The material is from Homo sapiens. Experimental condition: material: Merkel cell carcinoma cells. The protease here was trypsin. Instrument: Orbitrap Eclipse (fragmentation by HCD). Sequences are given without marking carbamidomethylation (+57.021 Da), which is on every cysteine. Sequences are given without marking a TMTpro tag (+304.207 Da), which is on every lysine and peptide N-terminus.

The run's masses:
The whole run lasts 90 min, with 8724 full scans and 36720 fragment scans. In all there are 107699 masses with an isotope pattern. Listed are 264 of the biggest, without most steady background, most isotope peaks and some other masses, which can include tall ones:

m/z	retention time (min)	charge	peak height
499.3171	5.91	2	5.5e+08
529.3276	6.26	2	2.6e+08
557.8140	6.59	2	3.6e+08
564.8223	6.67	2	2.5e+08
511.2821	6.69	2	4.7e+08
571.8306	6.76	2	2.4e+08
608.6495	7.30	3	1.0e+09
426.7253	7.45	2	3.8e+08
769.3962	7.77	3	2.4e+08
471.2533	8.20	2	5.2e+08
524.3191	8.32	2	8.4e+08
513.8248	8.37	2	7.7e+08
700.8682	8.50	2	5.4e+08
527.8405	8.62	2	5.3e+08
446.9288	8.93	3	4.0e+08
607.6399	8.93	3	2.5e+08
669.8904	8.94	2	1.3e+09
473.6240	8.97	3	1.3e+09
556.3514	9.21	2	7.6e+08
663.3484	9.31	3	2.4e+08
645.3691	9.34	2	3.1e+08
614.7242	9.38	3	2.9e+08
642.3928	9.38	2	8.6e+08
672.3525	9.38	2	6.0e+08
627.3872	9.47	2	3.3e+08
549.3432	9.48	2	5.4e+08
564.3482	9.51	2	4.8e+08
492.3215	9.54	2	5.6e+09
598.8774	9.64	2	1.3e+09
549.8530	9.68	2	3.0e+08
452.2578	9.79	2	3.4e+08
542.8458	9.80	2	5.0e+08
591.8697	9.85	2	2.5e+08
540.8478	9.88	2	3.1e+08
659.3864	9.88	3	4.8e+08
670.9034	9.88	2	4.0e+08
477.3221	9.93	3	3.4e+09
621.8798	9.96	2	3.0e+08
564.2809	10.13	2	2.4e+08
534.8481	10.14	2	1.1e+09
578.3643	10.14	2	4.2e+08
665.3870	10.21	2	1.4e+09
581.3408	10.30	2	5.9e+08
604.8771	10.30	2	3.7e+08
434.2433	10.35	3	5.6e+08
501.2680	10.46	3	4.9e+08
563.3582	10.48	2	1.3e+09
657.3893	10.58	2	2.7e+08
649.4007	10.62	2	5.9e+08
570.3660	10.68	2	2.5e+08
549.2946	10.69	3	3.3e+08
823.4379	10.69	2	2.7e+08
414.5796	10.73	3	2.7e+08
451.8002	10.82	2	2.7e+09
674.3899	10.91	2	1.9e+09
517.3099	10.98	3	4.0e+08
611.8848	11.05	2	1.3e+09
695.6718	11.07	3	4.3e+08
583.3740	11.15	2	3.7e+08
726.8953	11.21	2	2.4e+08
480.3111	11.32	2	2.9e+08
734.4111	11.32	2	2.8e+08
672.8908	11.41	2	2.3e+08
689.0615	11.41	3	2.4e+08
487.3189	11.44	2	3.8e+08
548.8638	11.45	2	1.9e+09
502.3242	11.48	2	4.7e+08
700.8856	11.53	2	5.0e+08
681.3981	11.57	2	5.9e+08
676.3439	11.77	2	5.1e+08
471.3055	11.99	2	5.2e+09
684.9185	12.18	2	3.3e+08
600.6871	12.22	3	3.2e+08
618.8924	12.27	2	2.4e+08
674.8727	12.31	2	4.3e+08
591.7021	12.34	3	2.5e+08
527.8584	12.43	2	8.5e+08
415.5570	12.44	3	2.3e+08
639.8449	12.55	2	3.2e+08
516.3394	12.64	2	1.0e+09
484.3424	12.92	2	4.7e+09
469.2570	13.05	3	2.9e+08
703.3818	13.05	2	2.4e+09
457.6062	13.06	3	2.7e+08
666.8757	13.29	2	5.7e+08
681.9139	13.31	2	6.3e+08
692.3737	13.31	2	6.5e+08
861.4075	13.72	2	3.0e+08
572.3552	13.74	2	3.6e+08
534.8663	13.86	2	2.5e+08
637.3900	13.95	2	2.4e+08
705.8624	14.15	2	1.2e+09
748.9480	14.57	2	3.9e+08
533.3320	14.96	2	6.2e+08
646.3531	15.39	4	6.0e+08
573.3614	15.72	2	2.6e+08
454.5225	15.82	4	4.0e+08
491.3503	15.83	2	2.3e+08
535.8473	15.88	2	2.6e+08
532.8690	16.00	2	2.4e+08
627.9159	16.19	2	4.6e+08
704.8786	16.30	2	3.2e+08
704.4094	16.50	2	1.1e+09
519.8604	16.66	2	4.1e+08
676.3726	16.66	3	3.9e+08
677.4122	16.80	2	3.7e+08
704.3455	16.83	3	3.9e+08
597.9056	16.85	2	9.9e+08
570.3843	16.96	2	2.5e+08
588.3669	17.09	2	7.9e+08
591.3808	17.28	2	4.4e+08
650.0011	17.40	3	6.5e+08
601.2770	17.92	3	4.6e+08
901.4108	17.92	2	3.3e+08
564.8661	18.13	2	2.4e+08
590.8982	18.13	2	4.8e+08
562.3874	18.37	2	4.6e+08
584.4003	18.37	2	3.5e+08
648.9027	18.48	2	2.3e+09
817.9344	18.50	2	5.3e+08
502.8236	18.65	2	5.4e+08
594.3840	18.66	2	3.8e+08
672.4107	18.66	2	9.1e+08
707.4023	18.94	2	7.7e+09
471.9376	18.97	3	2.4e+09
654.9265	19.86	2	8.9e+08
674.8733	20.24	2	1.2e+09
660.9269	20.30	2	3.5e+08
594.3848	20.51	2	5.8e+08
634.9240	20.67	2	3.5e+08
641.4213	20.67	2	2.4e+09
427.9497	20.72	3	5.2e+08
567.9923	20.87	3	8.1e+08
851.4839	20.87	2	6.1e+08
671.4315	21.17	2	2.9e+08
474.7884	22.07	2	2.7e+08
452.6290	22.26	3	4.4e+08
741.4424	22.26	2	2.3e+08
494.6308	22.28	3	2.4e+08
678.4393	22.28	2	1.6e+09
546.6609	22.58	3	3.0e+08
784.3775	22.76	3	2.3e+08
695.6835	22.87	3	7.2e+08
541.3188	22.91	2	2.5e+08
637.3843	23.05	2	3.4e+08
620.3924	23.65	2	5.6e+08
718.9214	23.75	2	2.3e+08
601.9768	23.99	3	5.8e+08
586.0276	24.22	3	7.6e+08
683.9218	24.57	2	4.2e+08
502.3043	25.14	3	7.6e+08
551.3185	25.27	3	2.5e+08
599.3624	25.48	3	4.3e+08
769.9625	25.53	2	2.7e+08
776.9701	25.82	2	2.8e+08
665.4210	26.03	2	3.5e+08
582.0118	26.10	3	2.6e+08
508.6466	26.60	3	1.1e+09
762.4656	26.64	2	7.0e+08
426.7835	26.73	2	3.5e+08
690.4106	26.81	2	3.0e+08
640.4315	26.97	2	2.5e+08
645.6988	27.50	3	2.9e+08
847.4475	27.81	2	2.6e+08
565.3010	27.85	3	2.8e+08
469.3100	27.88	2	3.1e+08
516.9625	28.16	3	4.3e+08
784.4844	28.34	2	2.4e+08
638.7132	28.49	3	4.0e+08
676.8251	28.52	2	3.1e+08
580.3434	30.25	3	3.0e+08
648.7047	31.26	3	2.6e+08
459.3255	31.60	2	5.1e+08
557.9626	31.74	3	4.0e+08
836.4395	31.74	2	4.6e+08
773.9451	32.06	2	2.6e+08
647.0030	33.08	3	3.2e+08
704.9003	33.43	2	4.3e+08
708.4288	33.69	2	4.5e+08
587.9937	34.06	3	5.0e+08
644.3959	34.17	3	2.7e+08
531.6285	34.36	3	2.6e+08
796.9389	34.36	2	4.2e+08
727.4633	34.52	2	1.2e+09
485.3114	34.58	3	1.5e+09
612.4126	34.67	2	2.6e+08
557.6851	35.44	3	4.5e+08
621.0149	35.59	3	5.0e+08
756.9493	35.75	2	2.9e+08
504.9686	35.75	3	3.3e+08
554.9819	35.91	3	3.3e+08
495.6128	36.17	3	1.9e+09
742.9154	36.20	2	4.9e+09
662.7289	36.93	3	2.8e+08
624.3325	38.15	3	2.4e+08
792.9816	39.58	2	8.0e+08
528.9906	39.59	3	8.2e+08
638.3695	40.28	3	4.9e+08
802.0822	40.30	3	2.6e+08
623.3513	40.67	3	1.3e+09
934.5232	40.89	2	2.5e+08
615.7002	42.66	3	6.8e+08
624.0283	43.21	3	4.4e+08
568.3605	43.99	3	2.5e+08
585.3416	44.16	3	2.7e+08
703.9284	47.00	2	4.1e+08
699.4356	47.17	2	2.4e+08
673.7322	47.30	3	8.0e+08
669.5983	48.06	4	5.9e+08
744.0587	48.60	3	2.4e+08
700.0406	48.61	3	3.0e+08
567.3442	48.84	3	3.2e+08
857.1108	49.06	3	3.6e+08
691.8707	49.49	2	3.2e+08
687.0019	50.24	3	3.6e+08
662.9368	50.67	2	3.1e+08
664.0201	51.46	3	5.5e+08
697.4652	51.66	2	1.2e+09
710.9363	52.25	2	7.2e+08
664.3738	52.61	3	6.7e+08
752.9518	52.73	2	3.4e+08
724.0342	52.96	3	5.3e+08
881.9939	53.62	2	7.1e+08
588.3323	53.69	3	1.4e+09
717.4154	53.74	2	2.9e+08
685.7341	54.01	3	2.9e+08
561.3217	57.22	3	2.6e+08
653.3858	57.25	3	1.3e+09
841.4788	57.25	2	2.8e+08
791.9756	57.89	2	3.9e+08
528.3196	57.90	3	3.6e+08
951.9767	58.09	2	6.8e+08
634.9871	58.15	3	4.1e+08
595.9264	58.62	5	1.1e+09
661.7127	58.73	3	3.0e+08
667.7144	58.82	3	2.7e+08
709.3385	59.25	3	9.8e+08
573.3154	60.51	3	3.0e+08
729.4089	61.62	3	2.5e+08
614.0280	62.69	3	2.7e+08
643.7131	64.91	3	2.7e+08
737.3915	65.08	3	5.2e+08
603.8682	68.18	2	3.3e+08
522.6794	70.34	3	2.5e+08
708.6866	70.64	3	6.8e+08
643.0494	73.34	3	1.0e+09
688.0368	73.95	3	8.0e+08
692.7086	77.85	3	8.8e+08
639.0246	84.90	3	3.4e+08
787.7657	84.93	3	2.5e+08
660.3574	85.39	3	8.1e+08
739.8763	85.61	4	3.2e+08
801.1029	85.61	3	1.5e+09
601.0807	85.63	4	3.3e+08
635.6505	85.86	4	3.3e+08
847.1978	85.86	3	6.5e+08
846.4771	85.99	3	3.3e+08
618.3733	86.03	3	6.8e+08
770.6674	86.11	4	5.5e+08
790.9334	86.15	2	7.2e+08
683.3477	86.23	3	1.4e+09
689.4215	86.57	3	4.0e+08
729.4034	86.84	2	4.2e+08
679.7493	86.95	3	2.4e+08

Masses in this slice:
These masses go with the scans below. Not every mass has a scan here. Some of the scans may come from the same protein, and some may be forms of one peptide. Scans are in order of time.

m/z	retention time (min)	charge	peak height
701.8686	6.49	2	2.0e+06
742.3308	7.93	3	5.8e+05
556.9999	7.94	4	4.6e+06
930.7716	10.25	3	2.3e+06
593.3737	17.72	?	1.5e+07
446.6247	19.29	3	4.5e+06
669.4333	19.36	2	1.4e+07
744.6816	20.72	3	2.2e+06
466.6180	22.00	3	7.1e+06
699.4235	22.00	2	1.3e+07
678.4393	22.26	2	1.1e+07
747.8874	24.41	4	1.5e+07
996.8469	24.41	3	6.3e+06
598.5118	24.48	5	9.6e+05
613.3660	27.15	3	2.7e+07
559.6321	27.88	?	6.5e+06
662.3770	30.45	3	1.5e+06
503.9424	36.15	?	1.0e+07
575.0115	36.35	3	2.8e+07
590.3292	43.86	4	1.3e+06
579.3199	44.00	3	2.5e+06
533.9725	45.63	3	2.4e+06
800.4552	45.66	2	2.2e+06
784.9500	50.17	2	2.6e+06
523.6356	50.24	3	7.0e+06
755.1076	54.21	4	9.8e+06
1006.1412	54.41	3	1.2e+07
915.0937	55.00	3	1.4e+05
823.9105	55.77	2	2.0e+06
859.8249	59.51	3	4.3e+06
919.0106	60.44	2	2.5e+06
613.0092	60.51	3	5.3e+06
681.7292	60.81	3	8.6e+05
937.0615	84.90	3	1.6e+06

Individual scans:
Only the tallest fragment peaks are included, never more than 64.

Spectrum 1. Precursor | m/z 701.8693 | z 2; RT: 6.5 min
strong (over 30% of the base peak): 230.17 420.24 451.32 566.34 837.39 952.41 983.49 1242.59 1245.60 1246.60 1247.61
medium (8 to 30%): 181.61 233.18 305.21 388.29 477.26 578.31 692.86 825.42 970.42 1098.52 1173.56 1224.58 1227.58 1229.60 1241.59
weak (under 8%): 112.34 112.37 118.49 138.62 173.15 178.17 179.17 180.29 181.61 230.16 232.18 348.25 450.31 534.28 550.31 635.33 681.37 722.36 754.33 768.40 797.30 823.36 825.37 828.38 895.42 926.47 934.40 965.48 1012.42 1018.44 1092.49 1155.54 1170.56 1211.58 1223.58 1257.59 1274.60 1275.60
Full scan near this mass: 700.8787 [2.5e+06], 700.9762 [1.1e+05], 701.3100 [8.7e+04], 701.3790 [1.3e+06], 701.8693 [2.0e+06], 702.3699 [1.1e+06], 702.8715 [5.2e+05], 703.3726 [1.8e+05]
Best match: DGTGSDDK
Probability correct: 99%
Other candidates: nothing close
Annotated peaks: 305.21 [cleaved tag] | 420.24 [b1] | 451.32 [y1] | 477.26 [b2] | 550.31 [a3] | 566.34 [y2] | 578.31 [b3] | 635.33 [b4] | 681.37 [y3] | 692.86 [p-H2O²⁺] | 722.36 [b5] | 768.40 [y4] | 825.42 [y5] | 837.39 [b6] | 926.47 [y6] | 934.40 [b7-H2O] | 952.41 [b7] | 965.48 [y7-H2O] | 983.49 [y7]

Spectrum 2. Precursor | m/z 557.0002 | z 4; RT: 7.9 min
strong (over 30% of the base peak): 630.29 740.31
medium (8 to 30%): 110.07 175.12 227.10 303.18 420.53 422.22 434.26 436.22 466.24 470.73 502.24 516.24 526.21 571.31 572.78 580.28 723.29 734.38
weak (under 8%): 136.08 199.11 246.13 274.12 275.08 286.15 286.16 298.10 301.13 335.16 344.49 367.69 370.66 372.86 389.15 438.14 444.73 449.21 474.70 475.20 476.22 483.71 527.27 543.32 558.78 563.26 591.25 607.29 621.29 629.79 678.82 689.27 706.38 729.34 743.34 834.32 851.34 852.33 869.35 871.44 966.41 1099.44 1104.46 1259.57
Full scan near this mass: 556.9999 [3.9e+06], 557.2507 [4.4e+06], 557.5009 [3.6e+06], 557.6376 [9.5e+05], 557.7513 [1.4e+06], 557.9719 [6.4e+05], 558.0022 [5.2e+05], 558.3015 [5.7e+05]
Best match: EHYHCLDPECNYQR
Probability correct: 99%
Other candidates: nothing close
Annotated peaks: 110.07 [H immonium] | 136.08 [Y immonium] | 175.12 [y1] | 199.11 [PE-CO internal] | 227.10 [PE internal] | 246.13 [CL-CO internal] | 274.12 [CL internal] | 275.08 [CN internal] | 286.15 [y2-NH3] | 286.16 [b2²⁺] | 298.10 [HC internal] | 301.13 [HY internal] | 303.18 [y2] | 344.49 [b5³⁺] | 367.69 [b3²⁺] | 370.66 [y5²⁺] | 389.15 [CLD internal] | 420.53 [b7³⁺] | 434.26 [b1] | 436.22 [b4²⁺] | 438.14 [CNY internal] | 449.21 [y3-NH3] | 466.24 [y3] | 474.70 [y7-H2O²⁺] | 475.20 [y7-NH3²⁺] | 483.71 [y7²⁺] | 516.24 [b5²⁺] | 526.21 [HCLD internal] | 543.32 [a2] | 563.26 [y4-NH3] | 571.31 [b2] | 572.78 [b6²⁺] | 580.28 [y4] | 621.29 [b7-H2O²⁺] | 630.29 [b7²⁺] | 678.82 [b8²⁺] | 706.38 [a3] | 723.29 [y5-NH3] | 734.38 [b3] | 740.31 [y5] | 743.34 [b9²⁺] | 851.34 [y6-H2O] | 852.33 [y6-NH3] | 869.35 [y6] | 871.44 [b4] | 966.41 [y7] | 1259.57 [b7]

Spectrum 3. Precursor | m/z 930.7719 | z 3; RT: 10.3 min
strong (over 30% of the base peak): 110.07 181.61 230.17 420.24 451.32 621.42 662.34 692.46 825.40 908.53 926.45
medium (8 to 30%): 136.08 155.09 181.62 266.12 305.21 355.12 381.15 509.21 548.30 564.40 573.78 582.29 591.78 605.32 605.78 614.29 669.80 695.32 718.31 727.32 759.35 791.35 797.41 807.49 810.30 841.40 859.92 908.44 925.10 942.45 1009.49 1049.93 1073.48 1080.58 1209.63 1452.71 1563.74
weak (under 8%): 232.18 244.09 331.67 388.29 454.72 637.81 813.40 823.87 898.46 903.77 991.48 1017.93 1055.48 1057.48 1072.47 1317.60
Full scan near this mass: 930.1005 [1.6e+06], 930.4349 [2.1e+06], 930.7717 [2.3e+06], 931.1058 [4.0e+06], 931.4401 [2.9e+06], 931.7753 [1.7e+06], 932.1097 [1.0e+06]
Best match: DQGGYTM[Oxidation]HQDQEGDTDAGLK
Probability correct: 99%
Other candidates: nothing close
Annotated peaks: 110.07 [H immonium] | 136.08 [Y immonium] | 244.09 [QD internal] | 266.12 [HQ internal] | 305.21 [cleaved tag] | 381.15 [HQD internal] | 420.24 [b1] | 451.32 [y1] | 509.21 [HQDQ internal] | 548.30 [b2] | 564.40 [y2] | 605.32 [b3] | 605.78 [b8²⁺] | 621.42 [y3] | 662.34 [b4] | 669.80 [b9²⁺] | 692.46 [y4] | 718.31 [b10-H2O²⁺] | 727.32 [b10²⁺] | 791.35 [b11²⁺] | 797.41 [a5] | 807.49 [y5] | 825.40 [b5] | 898.46 [a6] | 908.44 [b6-H2O] | 908.53 [y6] | 925.10 [p-NH3³⁺] | 926.45 [b6] | 1009.49 [b7-CH4SO] | 1049.93 [b16²⁺] | 1055.48 [b7-H2O] | 1073.48 [b7] | 1080.58 [y8] | 1209.63 [y9] | 1452.71 [y11] | 1563.74 [y12-NH3]

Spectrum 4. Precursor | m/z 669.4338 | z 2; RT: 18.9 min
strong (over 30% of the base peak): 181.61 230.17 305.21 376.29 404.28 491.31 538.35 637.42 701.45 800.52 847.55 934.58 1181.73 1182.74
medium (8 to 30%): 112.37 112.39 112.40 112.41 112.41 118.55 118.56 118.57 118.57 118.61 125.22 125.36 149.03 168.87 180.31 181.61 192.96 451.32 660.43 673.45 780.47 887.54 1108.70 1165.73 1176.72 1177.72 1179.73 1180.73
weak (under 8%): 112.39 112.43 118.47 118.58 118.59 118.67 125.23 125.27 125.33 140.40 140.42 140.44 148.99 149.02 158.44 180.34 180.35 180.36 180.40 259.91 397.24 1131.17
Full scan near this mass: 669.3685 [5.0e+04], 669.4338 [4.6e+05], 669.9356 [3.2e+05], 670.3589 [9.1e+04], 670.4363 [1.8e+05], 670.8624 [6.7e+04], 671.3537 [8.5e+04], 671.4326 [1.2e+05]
Best match: VSPIVSK
Probability correct: 90%
Other candidates: nothing close
Annotated peaks: 305.21 [cleaved tag] | 376.29 [a1] | 397.24 [SPIV internal] | 404.28 [b1] | 451.32 [y1] | 491.31 [b2] | 538.35 [y2] | 637.42 [y3] | 660.43 [p-H2O²⁺] | 673.45 [a4] | 701.45 [b4] | 800.52 [b5] | 847.55 [y5] | 887.54 [b6] | 934.58 [y6]

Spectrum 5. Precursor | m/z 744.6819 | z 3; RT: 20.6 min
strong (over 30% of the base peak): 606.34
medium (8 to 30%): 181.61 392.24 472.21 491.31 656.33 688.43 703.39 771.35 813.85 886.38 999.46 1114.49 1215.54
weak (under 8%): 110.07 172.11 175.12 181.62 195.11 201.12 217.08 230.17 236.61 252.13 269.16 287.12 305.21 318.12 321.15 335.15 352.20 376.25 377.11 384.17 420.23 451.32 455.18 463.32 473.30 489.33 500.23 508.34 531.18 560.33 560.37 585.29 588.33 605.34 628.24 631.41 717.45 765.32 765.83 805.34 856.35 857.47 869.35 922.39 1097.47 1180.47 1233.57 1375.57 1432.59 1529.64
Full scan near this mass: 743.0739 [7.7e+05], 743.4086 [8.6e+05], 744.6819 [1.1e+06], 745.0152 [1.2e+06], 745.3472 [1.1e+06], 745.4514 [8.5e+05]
Best match: SVDPPGCTDIDDALHCR
Probability correct: 99%
Other candidates: nothing close
Annotated peaks: 110.07 [H immonium] | 175.12 [y1] | 195.11 [PP internal] | 217.08 [TD internal] | 236.61 [y3²⁺] | 252.13 [PPG internal] | 305.21 [cleaved tag] | 318.12 [y2-NH3] | 335.15 [y2] | 377.11 [CTD internal] | 392.24 [b1] | 455.18 [y3-NH3] | 463.32 [a2] | 472.21 [y3] | 473.30 [b2-H2O] | 491.31 [b2] | 500.23 [y8²⁺] | 531.18 [PGCTD internal] | 585.29 [y4] | 588.33 [b3-H2O] | 606.34 [b3] | 628.24 [PPGCTD internal] | 656.33 [y5] | 703.39 [b4] | 765.32 [y13²⁺] | 765.83 [y13²⁺ 13C] | 771.35 [y6] | 805.34 [y14-NH3²⁺] | 813.85 [y14²⁺] | 857.47 [b6] | 869.35 [y7-NH3] | 886.38 [y7] | 999.46 [y8] | 1097.47 [y9-NH3] | 1114.49 [y9] | 1215.54 [y10] | 1233.57 [b9] | 1375.57 [y11] | 1432.59 [y12] | 1529.64 [y13]

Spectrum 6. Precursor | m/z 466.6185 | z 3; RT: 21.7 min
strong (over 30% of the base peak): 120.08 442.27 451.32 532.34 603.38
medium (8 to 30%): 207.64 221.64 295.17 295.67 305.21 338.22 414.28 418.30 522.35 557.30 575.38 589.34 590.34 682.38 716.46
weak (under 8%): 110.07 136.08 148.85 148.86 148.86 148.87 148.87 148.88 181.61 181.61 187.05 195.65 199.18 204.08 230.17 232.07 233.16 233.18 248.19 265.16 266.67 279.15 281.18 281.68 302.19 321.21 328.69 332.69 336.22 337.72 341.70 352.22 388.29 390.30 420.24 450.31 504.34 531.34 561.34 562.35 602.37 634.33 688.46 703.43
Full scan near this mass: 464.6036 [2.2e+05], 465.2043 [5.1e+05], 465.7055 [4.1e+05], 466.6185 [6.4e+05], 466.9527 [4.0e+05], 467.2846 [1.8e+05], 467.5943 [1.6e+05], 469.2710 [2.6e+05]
Best match: LNAICAK
Probability correct: 99%
Other candidates: nothing close
Annotated peaks: 305.21 [cleaved tag] | 341.70 [y3²⁺] | 390.30 [a1] | 418.30 [b1] | 451.32 [y1] | 504.34 [a2] | 522.35 [y2] | 532.34 [b2] | 575.38 [a3] | 603.38 [b3] | 682.38 [y3] | 688.46 [a4] | 716.46 [b4]

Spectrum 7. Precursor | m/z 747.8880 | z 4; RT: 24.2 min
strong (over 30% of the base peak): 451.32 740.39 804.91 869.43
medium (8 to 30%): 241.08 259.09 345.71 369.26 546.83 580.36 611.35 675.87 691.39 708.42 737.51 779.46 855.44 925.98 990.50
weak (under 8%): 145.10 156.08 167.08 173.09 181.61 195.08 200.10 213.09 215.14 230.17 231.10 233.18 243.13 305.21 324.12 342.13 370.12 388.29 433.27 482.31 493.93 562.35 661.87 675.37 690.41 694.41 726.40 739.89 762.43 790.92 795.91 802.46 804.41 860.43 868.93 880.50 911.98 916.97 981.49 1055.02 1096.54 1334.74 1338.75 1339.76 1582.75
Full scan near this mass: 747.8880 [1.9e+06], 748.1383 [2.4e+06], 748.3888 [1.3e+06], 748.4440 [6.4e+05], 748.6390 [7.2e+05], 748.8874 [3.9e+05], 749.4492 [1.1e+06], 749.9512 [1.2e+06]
Best match: KPEEEEEEELEETAQEK
Probability correct: 99%
Other candidates: nothing close
Annotated peaks: 145.10 [TA-CO internal] | 173.09 [TA internal] | 200.10 [AQ internal] | 213.09 [ET-H2O internal] | 215.14 [EL-CO internal] | 231.10 [ET internal] | 241.08 [EE-H2O internal] | 243.13 [EL internal] | 259.09 [EE internal] | 305.21 [cleaved tag] | 345.71 [y3-H2O²⁺] | 369.26 [b1²⁺] | 451.32 [y1] | 482.31 [b3²⁺] | 546.83 [b4²⁺] | 562.35 [y2-H2O] | 580.36 [y2] | 611.35 [b5²⁺] | 675.87 [b6²⁺] | 690.41 [y3-H2O] | 691.39 [y3-NH3] | 708.42 [y3] | 737.51 [b1] | 740.39 [b7²⁺] | 762.43 [y4-NH3] | 779.46 [y4] | 795.91 [b8-H2O²⁺] | 804.91 [b8²⁺] | 860.43 [b9-H2O²⁺] | 869.43 [b9²⁺] | 880.50 [y5] | 916.97 [b10-H2O²⁺] | 925.98 [b10²⁺] | 981.49 [b11-H2O²⁺] | 990.50 [b11²⁺] | 1055.02 [b12²⁺] | 1096.54 [b13-H2O²⁺]

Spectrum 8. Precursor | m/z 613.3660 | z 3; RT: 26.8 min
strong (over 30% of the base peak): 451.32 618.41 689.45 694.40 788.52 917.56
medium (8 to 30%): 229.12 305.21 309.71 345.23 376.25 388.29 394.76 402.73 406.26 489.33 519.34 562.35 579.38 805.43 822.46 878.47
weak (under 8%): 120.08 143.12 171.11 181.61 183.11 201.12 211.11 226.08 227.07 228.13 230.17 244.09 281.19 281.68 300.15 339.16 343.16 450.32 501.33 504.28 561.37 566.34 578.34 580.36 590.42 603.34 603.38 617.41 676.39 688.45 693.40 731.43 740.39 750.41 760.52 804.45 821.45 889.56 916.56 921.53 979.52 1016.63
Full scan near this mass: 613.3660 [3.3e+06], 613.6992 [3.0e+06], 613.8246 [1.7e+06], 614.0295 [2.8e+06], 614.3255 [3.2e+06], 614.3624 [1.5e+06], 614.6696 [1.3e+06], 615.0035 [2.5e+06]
Best match: TIVAVEVQDQK
Probability correct: 99%
Other candidates: nothing close
Annotated peaks: 143.12 [VA-CO internal] | 171.11 [VA internal] | 201.12 [VE-CO internal] | 211.11 [VE-H2O internal] | 228.13 [VQ internal] | 229.12 [VE internal] | 244.09 [QD internal] | 281.68 [y2-NH3²⁺] | 300.15 [AVE internal] | 305.21 [cleaved tag] | 343.16 [VQD internal] | 402.73 [y4-H2O²⁺] | 406.26 [b1] | 451.32 [y1] | 501.33 [b2-H2O] | 519.34 [b2] | 561.37 [y2-H2O] | 562.35 [y2-NH3] | 579.38 [y2] | 590.42 [a3] | 618.41 [b3] | 676.39 [y3-H2O] | 689.45 [b4] | 694.40 [y3] | 760.52 [a5] | 788.52 [b5] | 804.45 [y4-H2O] | 805.43 [y4-NH3] | 822.46 [y4] | 889.56 [a6] | 917.56 [b6] | 921.53 [y5] | 1016.63 [b7]

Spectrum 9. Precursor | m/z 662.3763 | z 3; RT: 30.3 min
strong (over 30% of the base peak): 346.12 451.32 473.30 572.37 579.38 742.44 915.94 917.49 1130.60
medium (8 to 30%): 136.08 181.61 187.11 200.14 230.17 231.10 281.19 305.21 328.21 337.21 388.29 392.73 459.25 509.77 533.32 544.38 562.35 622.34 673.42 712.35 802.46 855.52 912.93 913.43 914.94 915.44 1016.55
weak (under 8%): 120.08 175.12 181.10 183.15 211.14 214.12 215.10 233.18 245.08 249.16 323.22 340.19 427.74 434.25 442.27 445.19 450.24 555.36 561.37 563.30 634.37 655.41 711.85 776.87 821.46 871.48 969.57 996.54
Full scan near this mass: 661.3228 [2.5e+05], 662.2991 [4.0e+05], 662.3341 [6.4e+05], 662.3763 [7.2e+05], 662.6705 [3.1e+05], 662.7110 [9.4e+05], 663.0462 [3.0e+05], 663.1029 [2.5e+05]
Best match: PAVTEDVNIYQK
Probability correct: 99%
Other candidates: nothing close
Annotated peaks: 136.08 [Y immonium] | 187.11 [DV-CO internal] | 214.12 [VN internal] | 215.10 [DV internal] | 231.10 [TE internal] | 245.08 [ED internal] | 305.21 [cleaved tag] | 346.12 [TED internal] | 445.19 [VTED internal] | 451.32 [y1] | 473.30 [b2] | 544.38 [a3] | 561.37 [y2-H2O] | 562.35 [y2-NH3] | 572.37 [b3] | 579.38 [y2] | 655.41 [b4-H2O] | 673.42 [b4] | 742.44 [y3] | 802.46 [b5] | 855.52 [y4] | 917.49 [b6] | 969.57 [y5] | 1016.55 [b7] | 1130.60 [b8]

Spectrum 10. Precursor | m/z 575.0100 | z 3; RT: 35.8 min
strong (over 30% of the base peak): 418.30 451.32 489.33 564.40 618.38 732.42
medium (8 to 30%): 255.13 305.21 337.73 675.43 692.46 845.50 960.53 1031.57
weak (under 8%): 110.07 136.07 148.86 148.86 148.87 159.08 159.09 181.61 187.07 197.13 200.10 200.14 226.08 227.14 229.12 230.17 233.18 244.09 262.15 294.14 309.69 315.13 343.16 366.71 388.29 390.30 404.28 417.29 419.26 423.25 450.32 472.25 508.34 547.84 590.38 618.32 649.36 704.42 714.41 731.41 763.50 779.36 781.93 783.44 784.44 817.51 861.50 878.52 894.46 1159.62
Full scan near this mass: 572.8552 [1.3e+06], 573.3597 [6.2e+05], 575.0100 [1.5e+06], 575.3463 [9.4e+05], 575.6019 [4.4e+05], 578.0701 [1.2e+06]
Best match: LAENIDAQLK
Probability correct: 99%
Other candidates: nothing close
Annotated peaks: 159.08 [DA-CO internal] | 187.07 [DA internal] | 200.10 [AQ internal] | 226.08 [EN-H2O internal] | 229.12 [ID internal] | 244.09 [EN internal] | 305.21 [cleaved tag] | 315.13 [AEN internal] | 343.16 [NID internal] | 390.30 [a1] | 418.30 [b1] | 451.32 [y1] | 489.33 [b2] | 564.40 [y2] | 590.38 [a3] | 618.38 [b3] | 675.43 [y3-NH3] | 692.46 [y3] | 704.42 [a4] | 714.41 [b4-H2O] | 732.42 [b4] | 763.50 [y4] | 817.51 [a5] | 845.50 [b5] | 861.50 [y5-NH3] | 878.52 [y5] | 960.53 [b6] | 1031.57 [b7] | 1159.62 [b8]

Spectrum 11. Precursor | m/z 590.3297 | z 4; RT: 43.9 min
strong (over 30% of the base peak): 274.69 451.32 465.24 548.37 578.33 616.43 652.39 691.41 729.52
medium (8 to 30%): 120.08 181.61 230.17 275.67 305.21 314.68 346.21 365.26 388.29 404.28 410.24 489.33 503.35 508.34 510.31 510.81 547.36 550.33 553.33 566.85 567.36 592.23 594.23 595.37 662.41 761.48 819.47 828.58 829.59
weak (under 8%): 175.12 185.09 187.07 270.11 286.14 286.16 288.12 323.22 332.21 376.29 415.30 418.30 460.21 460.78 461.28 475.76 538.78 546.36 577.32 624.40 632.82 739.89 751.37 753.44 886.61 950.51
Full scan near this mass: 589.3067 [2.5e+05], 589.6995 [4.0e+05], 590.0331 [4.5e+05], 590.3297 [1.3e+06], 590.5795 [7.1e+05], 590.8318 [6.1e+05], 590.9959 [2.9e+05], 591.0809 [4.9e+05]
Best match: CIIQMSGSTTTIVNPK
Probability correct: 99%
Other candidates: nothing close
Annotated peaks: 274.69 [y2²⁺] | 305.21 [cleaved tag] | 451.32 [y1] | 465.24 [b1] | 548.37 [y2] | 550.33 [a2] | 578.33 [b2] | 662.41 [y3] | 691.41 [b3] | 761.48 [y4] | 819.47 [b4] | 950.51 [b5]
Another precursor seems to contribute: VVLIVGETGSGK, 3+, precursor 589.70. Ions: 503.35 [b2] | 508.34 [y2] | 595.37 [y3] | 616.43 [b3] | 652.39 [y4] | 729.52 [b4] | 753.44 [y5] | 828.58 [b5]

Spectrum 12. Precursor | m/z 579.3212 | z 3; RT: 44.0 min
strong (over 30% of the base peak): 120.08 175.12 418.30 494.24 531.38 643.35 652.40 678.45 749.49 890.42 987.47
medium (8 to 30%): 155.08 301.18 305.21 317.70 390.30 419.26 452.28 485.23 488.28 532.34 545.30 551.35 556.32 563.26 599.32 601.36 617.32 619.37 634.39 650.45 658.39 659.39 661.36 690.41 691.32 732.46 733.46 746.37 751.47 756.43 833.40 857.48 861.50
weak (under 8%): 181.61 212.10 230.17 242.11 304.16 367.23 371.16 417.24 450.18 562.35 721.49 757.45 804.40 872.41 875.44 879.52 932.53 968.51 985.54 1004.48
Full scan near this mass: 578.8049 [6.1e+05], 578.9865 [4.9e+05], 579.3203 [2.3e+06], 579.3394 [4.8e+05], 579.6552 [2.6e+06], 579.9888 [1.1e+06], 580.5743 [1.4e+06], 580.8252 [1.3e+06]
Best match: ILFAPGSEEAIER
Probability correct: 99%
Other candidates: nothing close
Annotated peaks: 120.08 [F immonium] | 155.08 [PG internal] | 175.12 [y1] | 242.11 [PGS internal] | 304.16 [y2] | 305.21 [cleaved tag] | 371.16 [PGSE internal] | 390.30 [a1] | 417.24 [y3] | 418.30 [b1] | 485.23 [y9-H2O²⁺] | 488.28 [y4] | 494.24 [y9²⁺] | 531.38 [b2] | 617.32 [y5] | 650.45 [a3] | 678.45 [b3] | 721.49 [a4] | 746.37 [y6] | 749.49 [b4] | 833.40 [y7] | 872.41 [y8-H2O] | 890.42 [y8] | 987.47 [y9]

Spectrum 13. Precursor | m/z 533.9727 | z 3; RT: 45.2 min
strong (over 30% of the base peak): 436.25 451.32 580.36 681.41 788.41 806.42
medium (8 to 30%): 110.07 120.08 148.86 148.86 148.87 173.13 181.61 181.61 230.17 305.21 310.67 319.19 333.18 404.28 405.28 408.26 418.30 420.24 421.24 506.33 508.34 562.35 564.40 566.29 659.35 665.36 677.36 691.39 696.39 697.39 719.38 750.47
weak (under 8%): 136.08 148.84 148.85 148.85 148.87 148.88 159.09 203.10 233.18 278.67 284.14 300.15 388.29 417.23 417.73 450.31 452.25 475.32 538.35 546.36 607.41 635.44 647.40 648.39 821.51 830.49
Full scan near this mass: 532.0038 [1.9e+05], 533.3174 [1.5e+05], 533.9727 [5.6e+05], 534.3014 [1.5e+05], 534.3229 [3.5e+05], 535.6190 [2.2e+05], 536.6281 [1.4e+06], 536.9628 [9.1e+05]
Best match: MPWSITEK
Probability correct: 99%
Other candidates: nothing close
Annotated peaks: 159.09 [W immonium] | 284.14 [PW internal] | 305.21 [cleaved tag] | 408.26 [a1] | 436.25 [b1] | 451.32 [y1] | 562.35 [y2-H2O] | 580.36 [y2] | 681.41 [y3] | 691.39 [a3] | 719.38 [b3] | 788.41 [b4-H2O] | 806.42 [b4]

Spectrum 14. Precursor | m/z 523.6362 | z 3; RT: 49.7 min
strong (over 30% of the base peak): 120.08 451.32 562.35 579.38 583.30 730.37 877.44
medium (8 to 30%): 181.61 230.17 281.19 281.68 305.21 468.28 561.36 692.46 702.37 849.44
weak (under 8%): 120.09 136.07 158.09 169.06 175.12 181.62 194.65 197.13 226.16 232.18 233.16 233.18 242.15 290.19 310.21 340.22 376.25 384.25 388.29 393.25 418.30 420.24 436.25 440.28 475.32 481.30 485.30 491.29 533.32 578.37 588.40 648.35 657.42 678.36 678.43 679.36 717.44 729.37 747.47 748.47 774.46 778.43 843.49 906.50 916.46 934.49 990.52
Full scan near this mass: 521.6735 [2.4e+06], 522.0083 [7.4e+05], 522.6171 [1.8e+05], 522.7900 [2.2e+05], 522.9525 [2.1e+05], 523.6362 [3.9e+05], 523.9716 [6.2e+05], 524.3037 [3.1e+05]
Best match: YDFFIQK
Probability correct: 98%
Other candidates: nothing close
Annotated peaks: 120.08 [F immonium] | 136.07 [Y immonium] | 226.16 [y1²⁺] | 242.15 [IQ internal] | 281.68 [y2-NH3²⁺] | 290.19 [y2²⁺] | 305.21 [cleaved tag] | 440.28 [a1] | 451.32 [y1] | 468.28 [b1] | 561.36 [y2-H2O] | 562.35 [y2-NH3] | 579.38 [y2] | 583.30 [b2] | 692.46 [y3] | 702.37 [a3] | 730.37 [b3] | 849.44 [a4] | 877.44 [b4] | 990.52 [b5]

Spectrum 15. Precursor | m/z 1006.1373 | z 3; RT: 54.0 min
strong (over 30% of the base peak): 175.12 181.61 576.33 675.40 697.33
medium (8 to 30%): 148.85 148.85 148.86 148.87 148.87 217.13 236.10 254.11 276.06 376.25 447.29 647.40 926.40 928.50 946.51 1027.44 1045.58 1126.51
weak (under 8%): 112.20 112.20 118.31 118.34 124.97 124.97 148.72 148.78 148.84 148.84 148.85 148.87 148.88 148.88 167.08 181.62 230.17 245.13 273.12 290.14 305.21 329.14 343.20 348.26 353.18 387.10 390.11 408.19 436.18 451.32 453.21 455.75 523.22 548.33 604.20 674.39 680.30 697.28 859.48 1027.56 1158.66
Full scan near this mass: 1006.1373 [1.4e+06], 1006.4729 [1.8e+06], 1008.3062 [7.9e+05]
Best match: AAEVPSSVIEDCDNVVTGGDPFYDR
Probability correct: 99%
Other candidates: nothing close
Annotated peaks: 175.12 [y1] | 217.13 [PF-CO internal] | 245.13 [PF internal] | 273.12 [y2-NH3] | 276.06 [DC internal] | 290.14 [y2] | 305.21 [cleaved tag] | 329.14 [DNV internal] | 348.26 [a1] | 376.25 [b1] | 390.11 [CDN internal] | 408.19 [PFY internal] | 436.18 [y3-NH3] | 447.29 [b2] | 453.21 [y3] | 523.22 [DPFY internal] | 548.33 [a3] | 576.33 [b3] | 647.40 [a4] | 675.40 [b4] | 680.30 [y5-NH3] | 697.33 [y5] | 859.48 [b6] | 926.40 [y8] | 928.50 [b7-H2O] | 946.51 [b7] | 1027.44 [y9] | 1027.56 [b8-H2O] | 1045.58 [b8] | 1126.51 [y10] | 1158.66 [b9]

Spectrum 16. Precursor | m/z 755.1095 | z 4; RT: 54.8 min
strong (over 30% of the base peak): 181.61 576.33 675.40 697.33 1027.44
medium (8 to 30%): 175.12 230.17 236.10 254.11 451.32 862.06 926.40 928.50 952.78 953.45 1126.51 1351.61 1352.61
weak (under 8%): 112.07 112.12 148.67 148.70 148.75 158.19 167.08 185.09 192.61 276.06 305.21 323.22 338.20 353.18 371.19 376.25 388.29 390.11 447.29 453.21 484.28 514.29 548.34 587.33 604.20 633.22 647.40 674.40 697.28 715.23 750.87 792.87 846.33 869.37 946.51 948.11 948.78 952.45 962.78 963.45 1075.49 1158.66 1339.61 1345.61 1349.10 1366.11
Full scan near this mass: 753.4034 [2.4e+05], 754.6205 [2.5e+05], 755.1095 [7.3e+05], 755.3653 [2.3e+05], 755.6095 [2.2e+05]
Best match: AAEVPSSVIEDCDNVVTGGDPFYDR at M+1
Probability correct: 99%
Other candidates: nothing close
Annotated peaks: 167.08 [PS-H2O internal] | 175.12 [y1] | 185.09 [PS internal] | 276.06 [DC internal] | 305.21 [cleaved tag] | 371.19 [VPSS internal] | 376.25 [b1] | 390.11 [CDN internal] | 447.29 [b2] | 453.21 [y3] | 484.28 [PSSVI internal] | 548.34 [a3] | 576.33 [b3] | 647.40 [a4] | 675.40 [b4] | 697.33 [y5] | 869.37 [y7] | 926.40 [y8] | 928.50 [b7-H2O] | 946.51 [b7] | 1027.44 [y9] | 1126.51 [y10] | 1158.66 [b9] | 1339.61 [y12]

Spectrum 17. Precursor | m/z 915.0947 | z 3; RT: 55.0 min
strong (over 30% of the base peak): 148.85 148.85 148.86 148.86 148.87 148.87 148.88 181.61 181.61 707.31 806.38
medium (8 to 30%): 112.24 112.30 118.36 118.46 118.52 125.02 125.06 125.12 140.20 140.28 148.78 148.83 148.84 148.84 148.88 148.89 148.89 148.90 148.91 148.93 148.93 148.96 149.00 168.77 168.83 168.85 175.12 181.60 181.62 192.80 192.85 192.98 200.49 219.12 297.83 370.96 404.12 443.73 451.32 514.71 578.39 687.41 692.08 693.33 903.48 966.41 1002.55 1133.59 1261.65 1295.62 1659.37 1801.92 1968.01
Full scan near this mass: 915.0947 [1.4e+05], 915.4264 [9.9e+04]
Best match: DN[Deamidated]GDVCQDCIQMVTDIQTAVR
Probability correct: 85%
Other candidates: nothing close
Annotated peaks: 175.12 [y1] | 443.73 [y8-NH3²⁺] | 687.41 [y6] | 707.31 [b4] | 806.38 [b5] | 903.48 [y8] | 966.41 [b6] | 1002.55 [y9] | 1133.59 [y10] | 1261.65 [y11]

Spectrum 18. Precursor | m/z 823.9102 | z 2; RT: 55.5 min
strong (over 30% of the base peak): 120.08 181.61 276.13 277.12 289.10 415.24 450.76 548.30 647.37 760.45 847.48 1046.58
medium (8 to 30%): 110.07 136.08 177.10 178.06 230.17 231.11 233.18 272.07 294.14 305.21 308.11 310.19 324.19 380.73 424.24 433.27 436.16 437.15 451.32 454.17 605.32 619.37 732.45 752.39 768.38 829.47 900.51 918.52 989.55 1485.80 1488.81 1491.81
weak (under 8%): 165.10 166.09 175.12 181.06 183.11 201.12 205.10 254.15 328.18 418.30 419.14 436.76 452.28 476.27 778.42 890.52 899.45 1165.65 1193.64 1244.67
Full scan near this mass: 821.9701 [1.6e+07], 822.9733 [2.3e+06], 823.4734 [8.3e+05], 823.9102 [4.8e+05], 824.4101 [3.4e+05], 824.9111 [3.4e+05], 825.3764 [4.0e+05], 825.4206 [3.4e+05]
Best match: QDVISAAGFCQF
Probability correct: 99%
Other candidates: nothing close
Annotated peaks: 120.08 [F immonium] | 166.09 [y1] | 177.10 [GF-CO internal] | 183.11 [IS-H2O internal] | 201.12 [IS internal] | 205.10 [GF internal] | 276.13 [y2-H2O] | 277.12 [y2-NH3] | 289.10 [CQ internal] | 294.14 [y2] | 305.21 [cleaved tag] | 308.11 [FC internal] | 328.18 [DVI internal] | 433.27 [b1] | 436.16 [y3-H2O] | 437.15 [y3-NH3] | 454.17 [y3] | 548.30 [b2] | 619.37 [a3] | 647.37 [b3] | 732.45 [a4] | 760.45 [b4] | 829.47 [b5-H2O] | 847.48 [b5] | 890.52 [a6] | 900.51 [b6-H2O] | 918.52 [b6] | 989.55 [b7] | 1046.58 [b8] | 1165.65 [a9] | 1193.64 [b9]

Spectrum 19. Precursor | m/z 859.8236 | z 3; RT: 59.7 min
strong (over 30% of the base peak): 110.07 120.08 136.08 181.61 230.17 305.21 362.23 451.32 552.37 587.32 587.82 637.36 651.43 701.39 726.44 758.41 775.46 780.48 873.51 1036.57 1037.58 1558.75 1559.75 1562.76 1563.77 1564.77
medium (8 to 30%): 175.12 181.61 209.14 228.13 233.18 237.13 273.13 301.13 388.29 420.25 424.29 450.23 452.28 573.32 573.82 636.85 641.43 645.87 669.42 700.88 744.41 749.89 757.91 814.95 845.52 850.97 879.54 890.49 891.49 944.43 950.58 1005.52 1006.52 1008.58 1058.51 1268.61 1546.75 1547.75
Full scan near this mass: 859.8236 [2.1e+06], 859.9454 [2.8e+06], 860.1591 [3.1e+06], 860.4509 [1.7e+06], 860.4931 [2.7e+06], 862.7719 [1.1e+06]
Best match: GPPLGFYHVQNIAVEVTK
Probability correct: 99%
Other candidates: nothing close
Annotated peaks: 110.07 [H immonium] | 120.08 [F immonium] | 136.08 [Y immonium] | 209.14 [HV-CO internal] | 228.13 [VQ internal] | 237.13 [HV internal] | 273.13 [YH-CO internal] | 301.13 [YH internal] | 305.21 [cleaved tag] | 362.23 [b1] | 451.32 [y1] | 552.37 [y2] | 587.32 [b8²⁺] | 636.85 [b9²⁺] | 637.36 [b9²⁺ 13C] | 641.43 [a4] | 651.43 [y3] | 669.42 [b4] | 700.88 [b10²⁺] | 701.39 [b10²⁺ 13C] | 726.44 [b5] | 757.91 [b11²⁺] | 780.48 [y4] | 845.52 [a6] | 873.51 [b6] | 879.54 [y5] | 890.49 [b14-H2O²⁺] | 950.58 [y6] | 1008.58 [a7] | 1036.57 [b7] | 1037.58 [b7 13C]

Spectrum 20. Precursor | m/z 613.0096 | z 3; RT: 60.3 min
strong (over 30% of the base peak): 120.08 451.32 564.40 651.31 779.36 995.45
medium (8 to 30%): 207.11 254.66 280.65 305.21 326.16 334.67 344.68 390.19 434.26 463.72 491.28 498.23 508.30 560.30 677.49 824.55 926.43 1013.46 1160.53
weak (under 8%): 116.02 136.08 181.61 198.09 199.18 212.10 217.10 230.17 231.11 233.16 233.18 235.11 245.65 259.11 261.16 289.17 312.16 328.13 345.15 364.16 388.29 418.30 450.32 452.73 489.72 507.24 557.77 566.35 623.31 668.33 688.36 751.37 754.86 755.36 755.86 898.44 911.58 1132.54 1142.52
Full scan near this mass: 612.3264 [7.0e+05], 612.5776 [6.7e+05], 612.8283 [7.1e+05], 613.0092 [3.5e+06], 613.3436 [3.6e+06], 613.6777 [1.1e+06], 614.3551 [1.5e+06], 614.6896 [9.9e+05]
Best match: EGCQFSFLLK
Probability correct: 99%
Other candidates: nothing close
Annotated peaks: 120.08 [F immonium] | 207.11 [FS-CO internal] | 217.10 [FS-H2O internal] | 233.16 [FL-CO internal] | 235.11 [FS internal] | 261.16 [FL internal] | 305.21 [cleaved tag] | 434.26 [b1] | 451.32 [y1] | 491.28 [b2] | 564.40 [y2] | 623.31 [a3] | 651.31 [b3] | 677.49 [y3] | 751.37 [a4] | 779.36 [b4] | 824.55 [y4] | 898.44 [a5] | 911.58 [y5] | 926.43 [b5] | 995.45 [b6-H2O] | 1013.46 [b6] | 1132.54 [a7] | 1142.52 [b7-H2O] | 1160.53 [b7]

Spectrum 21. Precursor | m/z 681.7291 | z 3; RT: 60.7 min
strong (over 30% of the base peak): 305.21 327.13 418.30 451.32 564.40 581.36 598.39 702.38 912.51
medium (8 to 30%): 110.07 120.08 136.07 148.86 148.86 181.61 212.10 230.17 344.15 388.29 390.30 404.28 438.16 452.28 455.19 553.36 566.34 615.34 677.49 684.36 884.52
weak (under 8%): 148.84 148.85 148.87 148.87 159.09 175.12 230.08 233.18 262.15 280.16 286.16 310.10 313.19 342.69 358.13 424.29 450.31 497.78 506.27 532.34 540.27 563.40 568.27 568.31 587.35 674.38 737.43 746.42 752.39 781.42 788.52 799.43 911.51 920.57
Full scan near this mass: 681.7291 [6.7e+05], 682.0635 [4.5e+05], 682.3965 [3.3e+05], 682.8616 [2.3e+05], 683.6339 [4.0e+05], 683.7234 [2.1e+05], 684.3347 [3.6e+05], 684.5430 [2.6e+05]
Best match: FYSPLPNDQLLK
Probability correct: 99%
Other candidates: nothing close
Annotated peaks: 120.08 [F immonium] | 136.07 [Y immonium] | 212.10 [PN internal] | 230.08 [ND internal] | 305.21 [cleaved tag] | 327.13 [PND internal] | 358.13 [NDQ internal] | 424.29 [a1] | 451.32 [y1] | 452.28 [b1] | 455.19 [PNDQ internal] | 564.40 [y2] | 566.34 [y7²⁺] | 568.27 [PNDQL internal] | 587.35 [a2] | 615.34 [b2] | 674.38 [a3] | 677.49 [y3] | 684.36 [b3-H2O] | 702.38 [b3] | 781.42 [b4-H2O] | 788.52 [y4-NH3] | 799.43 [b4] | 884.52 [a5] | 912.51 [b5] | 920.57 [y5]

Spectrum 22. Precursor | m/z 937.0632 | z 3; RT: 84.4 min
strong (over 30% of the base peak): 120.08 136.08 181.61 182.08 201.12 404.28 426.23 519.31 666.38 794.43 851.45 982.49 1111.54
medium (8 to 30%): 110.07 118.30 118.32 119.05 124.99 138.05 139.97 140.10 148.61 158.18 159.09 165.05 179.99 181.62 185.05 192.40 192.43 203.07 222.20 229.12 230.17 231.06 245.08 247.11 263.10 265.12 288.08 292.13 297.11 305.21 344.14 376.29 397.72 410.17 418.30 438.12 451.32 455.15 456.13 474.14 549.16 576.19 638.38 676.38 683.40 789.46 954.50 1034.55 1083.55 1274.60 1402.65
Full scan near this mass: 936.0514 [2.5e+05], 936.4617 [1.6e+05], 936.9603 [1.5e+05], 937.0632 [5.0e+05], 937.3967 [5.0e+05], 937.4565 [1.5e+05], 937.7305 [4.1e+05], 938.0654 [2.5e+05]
Best match: VDFQGMEYQGGDDEFFDLDDY
Probability correct: 99%
Other candidates: nothing close
Annotated peaks: 120.08 [F immonium] | 136.08 [Y immonium] | 182.08 [y1] | 201.12 [DL-CO internal] | 203.07 [DD-CO internal] | 229.12 [DL internal] | 231.06 [DD internal] | 245.08 [DE internal] | 263.10 [DF internal] | 288.08 [GDD internal] | 292.13 [YQ internal] | 297.11 [y2] | 305.21 [cleaved tag] | 344.14 [DLD internal] | 376.29 [a1] | 404.28 [b1] | 410.17 [FFD internal] | 519.31 [b2] | 638.38 [a3] | 666.38 [b3] | 794.43 [b4] | 851.45 [b5] | 954.50 [a6] | 982.49 [b6] | 1083.55 [a7] | 1111.54 [b7] | 1274.60 [b8] | 1402.65 [b9]

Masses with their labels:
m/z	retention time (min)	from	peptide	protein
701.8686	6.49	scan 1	DGTGSDDK	MAPT
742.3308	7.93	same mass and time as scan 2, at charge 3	EHYHCLDPECNYQR	CASZ1
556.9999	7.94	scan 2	EHYHCLDPECNYQR	CASZ1
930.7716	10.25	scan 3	DQGGYTM[Oxidation]HQDQEGDTDAGLK	MAPT
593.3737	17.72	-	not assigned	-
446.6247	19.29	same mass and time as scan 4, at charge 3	VSPIVSK	KIF1A
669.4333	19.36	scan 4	VSPIVSK	KIF1A
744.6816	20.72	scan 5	SVDPPGCTDIDDALHCR	DIS3
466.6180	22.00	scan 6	LNAICAK	CASZ1
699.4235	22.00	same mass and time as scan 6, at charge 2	LNAICAK	CASZ1
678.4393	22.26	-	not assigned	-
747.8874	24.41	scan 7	KPEEEEEEELEETAQEK	RRP9
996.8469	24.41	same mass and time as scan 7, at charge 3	KPEEEEEEELEETAQEK	RRP9
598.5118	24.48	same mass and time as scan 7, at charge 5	KPEEEEEEELEETAQEK	RRP9
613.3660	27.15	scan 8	TIVAVEVQDQK	KIF1A
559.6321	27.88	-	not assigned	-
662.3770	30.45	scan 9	PAVTEDVNIYQK	CASZ1
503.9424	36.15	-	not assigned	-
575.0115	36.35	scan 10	LAENIDAQLK	NUP62
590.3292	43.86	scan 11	CIIQMSGSTTTIVNPK	KIF1A
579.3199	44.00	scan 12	ILFAPGSEEAIER	KIF1A
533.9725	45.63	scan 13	MPWSITEK	DIS3
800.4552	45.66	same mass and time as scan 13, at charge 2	MPWSITEK	DIS3
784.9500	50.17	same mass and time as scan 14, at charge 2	YDFFIQK	CASZ1
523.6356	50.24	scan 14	YDFFIQK	CASZ1
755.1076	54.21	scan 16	AAEVPSSVIEDCDNVVTGGDPFYDR at M+1	KIF1A
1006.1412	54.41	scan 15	AAEVPSSVIEDCDNVVTGGDPFYDR	KIF1A
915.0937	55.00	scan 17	DN[Deamidated]GDVCQDCIQMVTDIQTAVR	PSAP
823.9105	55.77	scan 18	QDVISAAGFCQF	CASZ1
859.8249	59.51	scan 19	GPPLGFYHVQNIAVEVTK	KIF1A
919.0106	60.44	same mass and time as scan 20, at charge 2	EGCQFSFLLK	CASZ1
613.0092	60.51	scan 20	EGCQFSFLLK	CASZ1
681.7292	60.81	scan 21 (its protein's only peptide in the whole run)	FYSPLPNDQLLK	BAZ2B (rests on one peptide)
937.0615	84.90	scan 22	VDFQGMEYQGGDDEFFDLDDY	ETF1

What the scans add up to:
- Scans 1 and 3: 2 peptides of Microtubule-associated protein tau (MAPT, P10636). These scans cover residues 25-44 and 384-391 of its 758 residues.
- Scans 2, 6, 9, 14, 18 and 20: 6 peptides of Zinc finger protein castor homolog 1 (CASZ1, Q86V15). These scans cover residues 31-37, 312-318, 455-466, 488-501, 1305-1314 and 1540-1551 of its 1759 residues.
- Scans 4, 8, 11, 12, 15, 16 and 19: 6 peptides of Kinesin-like protein KIF1A (KIF1A, Q12756). These scans cover residues 26-41, 424-436, 783-793, 819-843, 1044-1061 and 1572-1578 of its 1690 residues.
- Scans 5 and 13: 2 peptides of Exosome complex exonuclease RRP44 (DIS3, Q9Y2L1). These scans cover residues 455-462 and 477-493 of its 958 residues.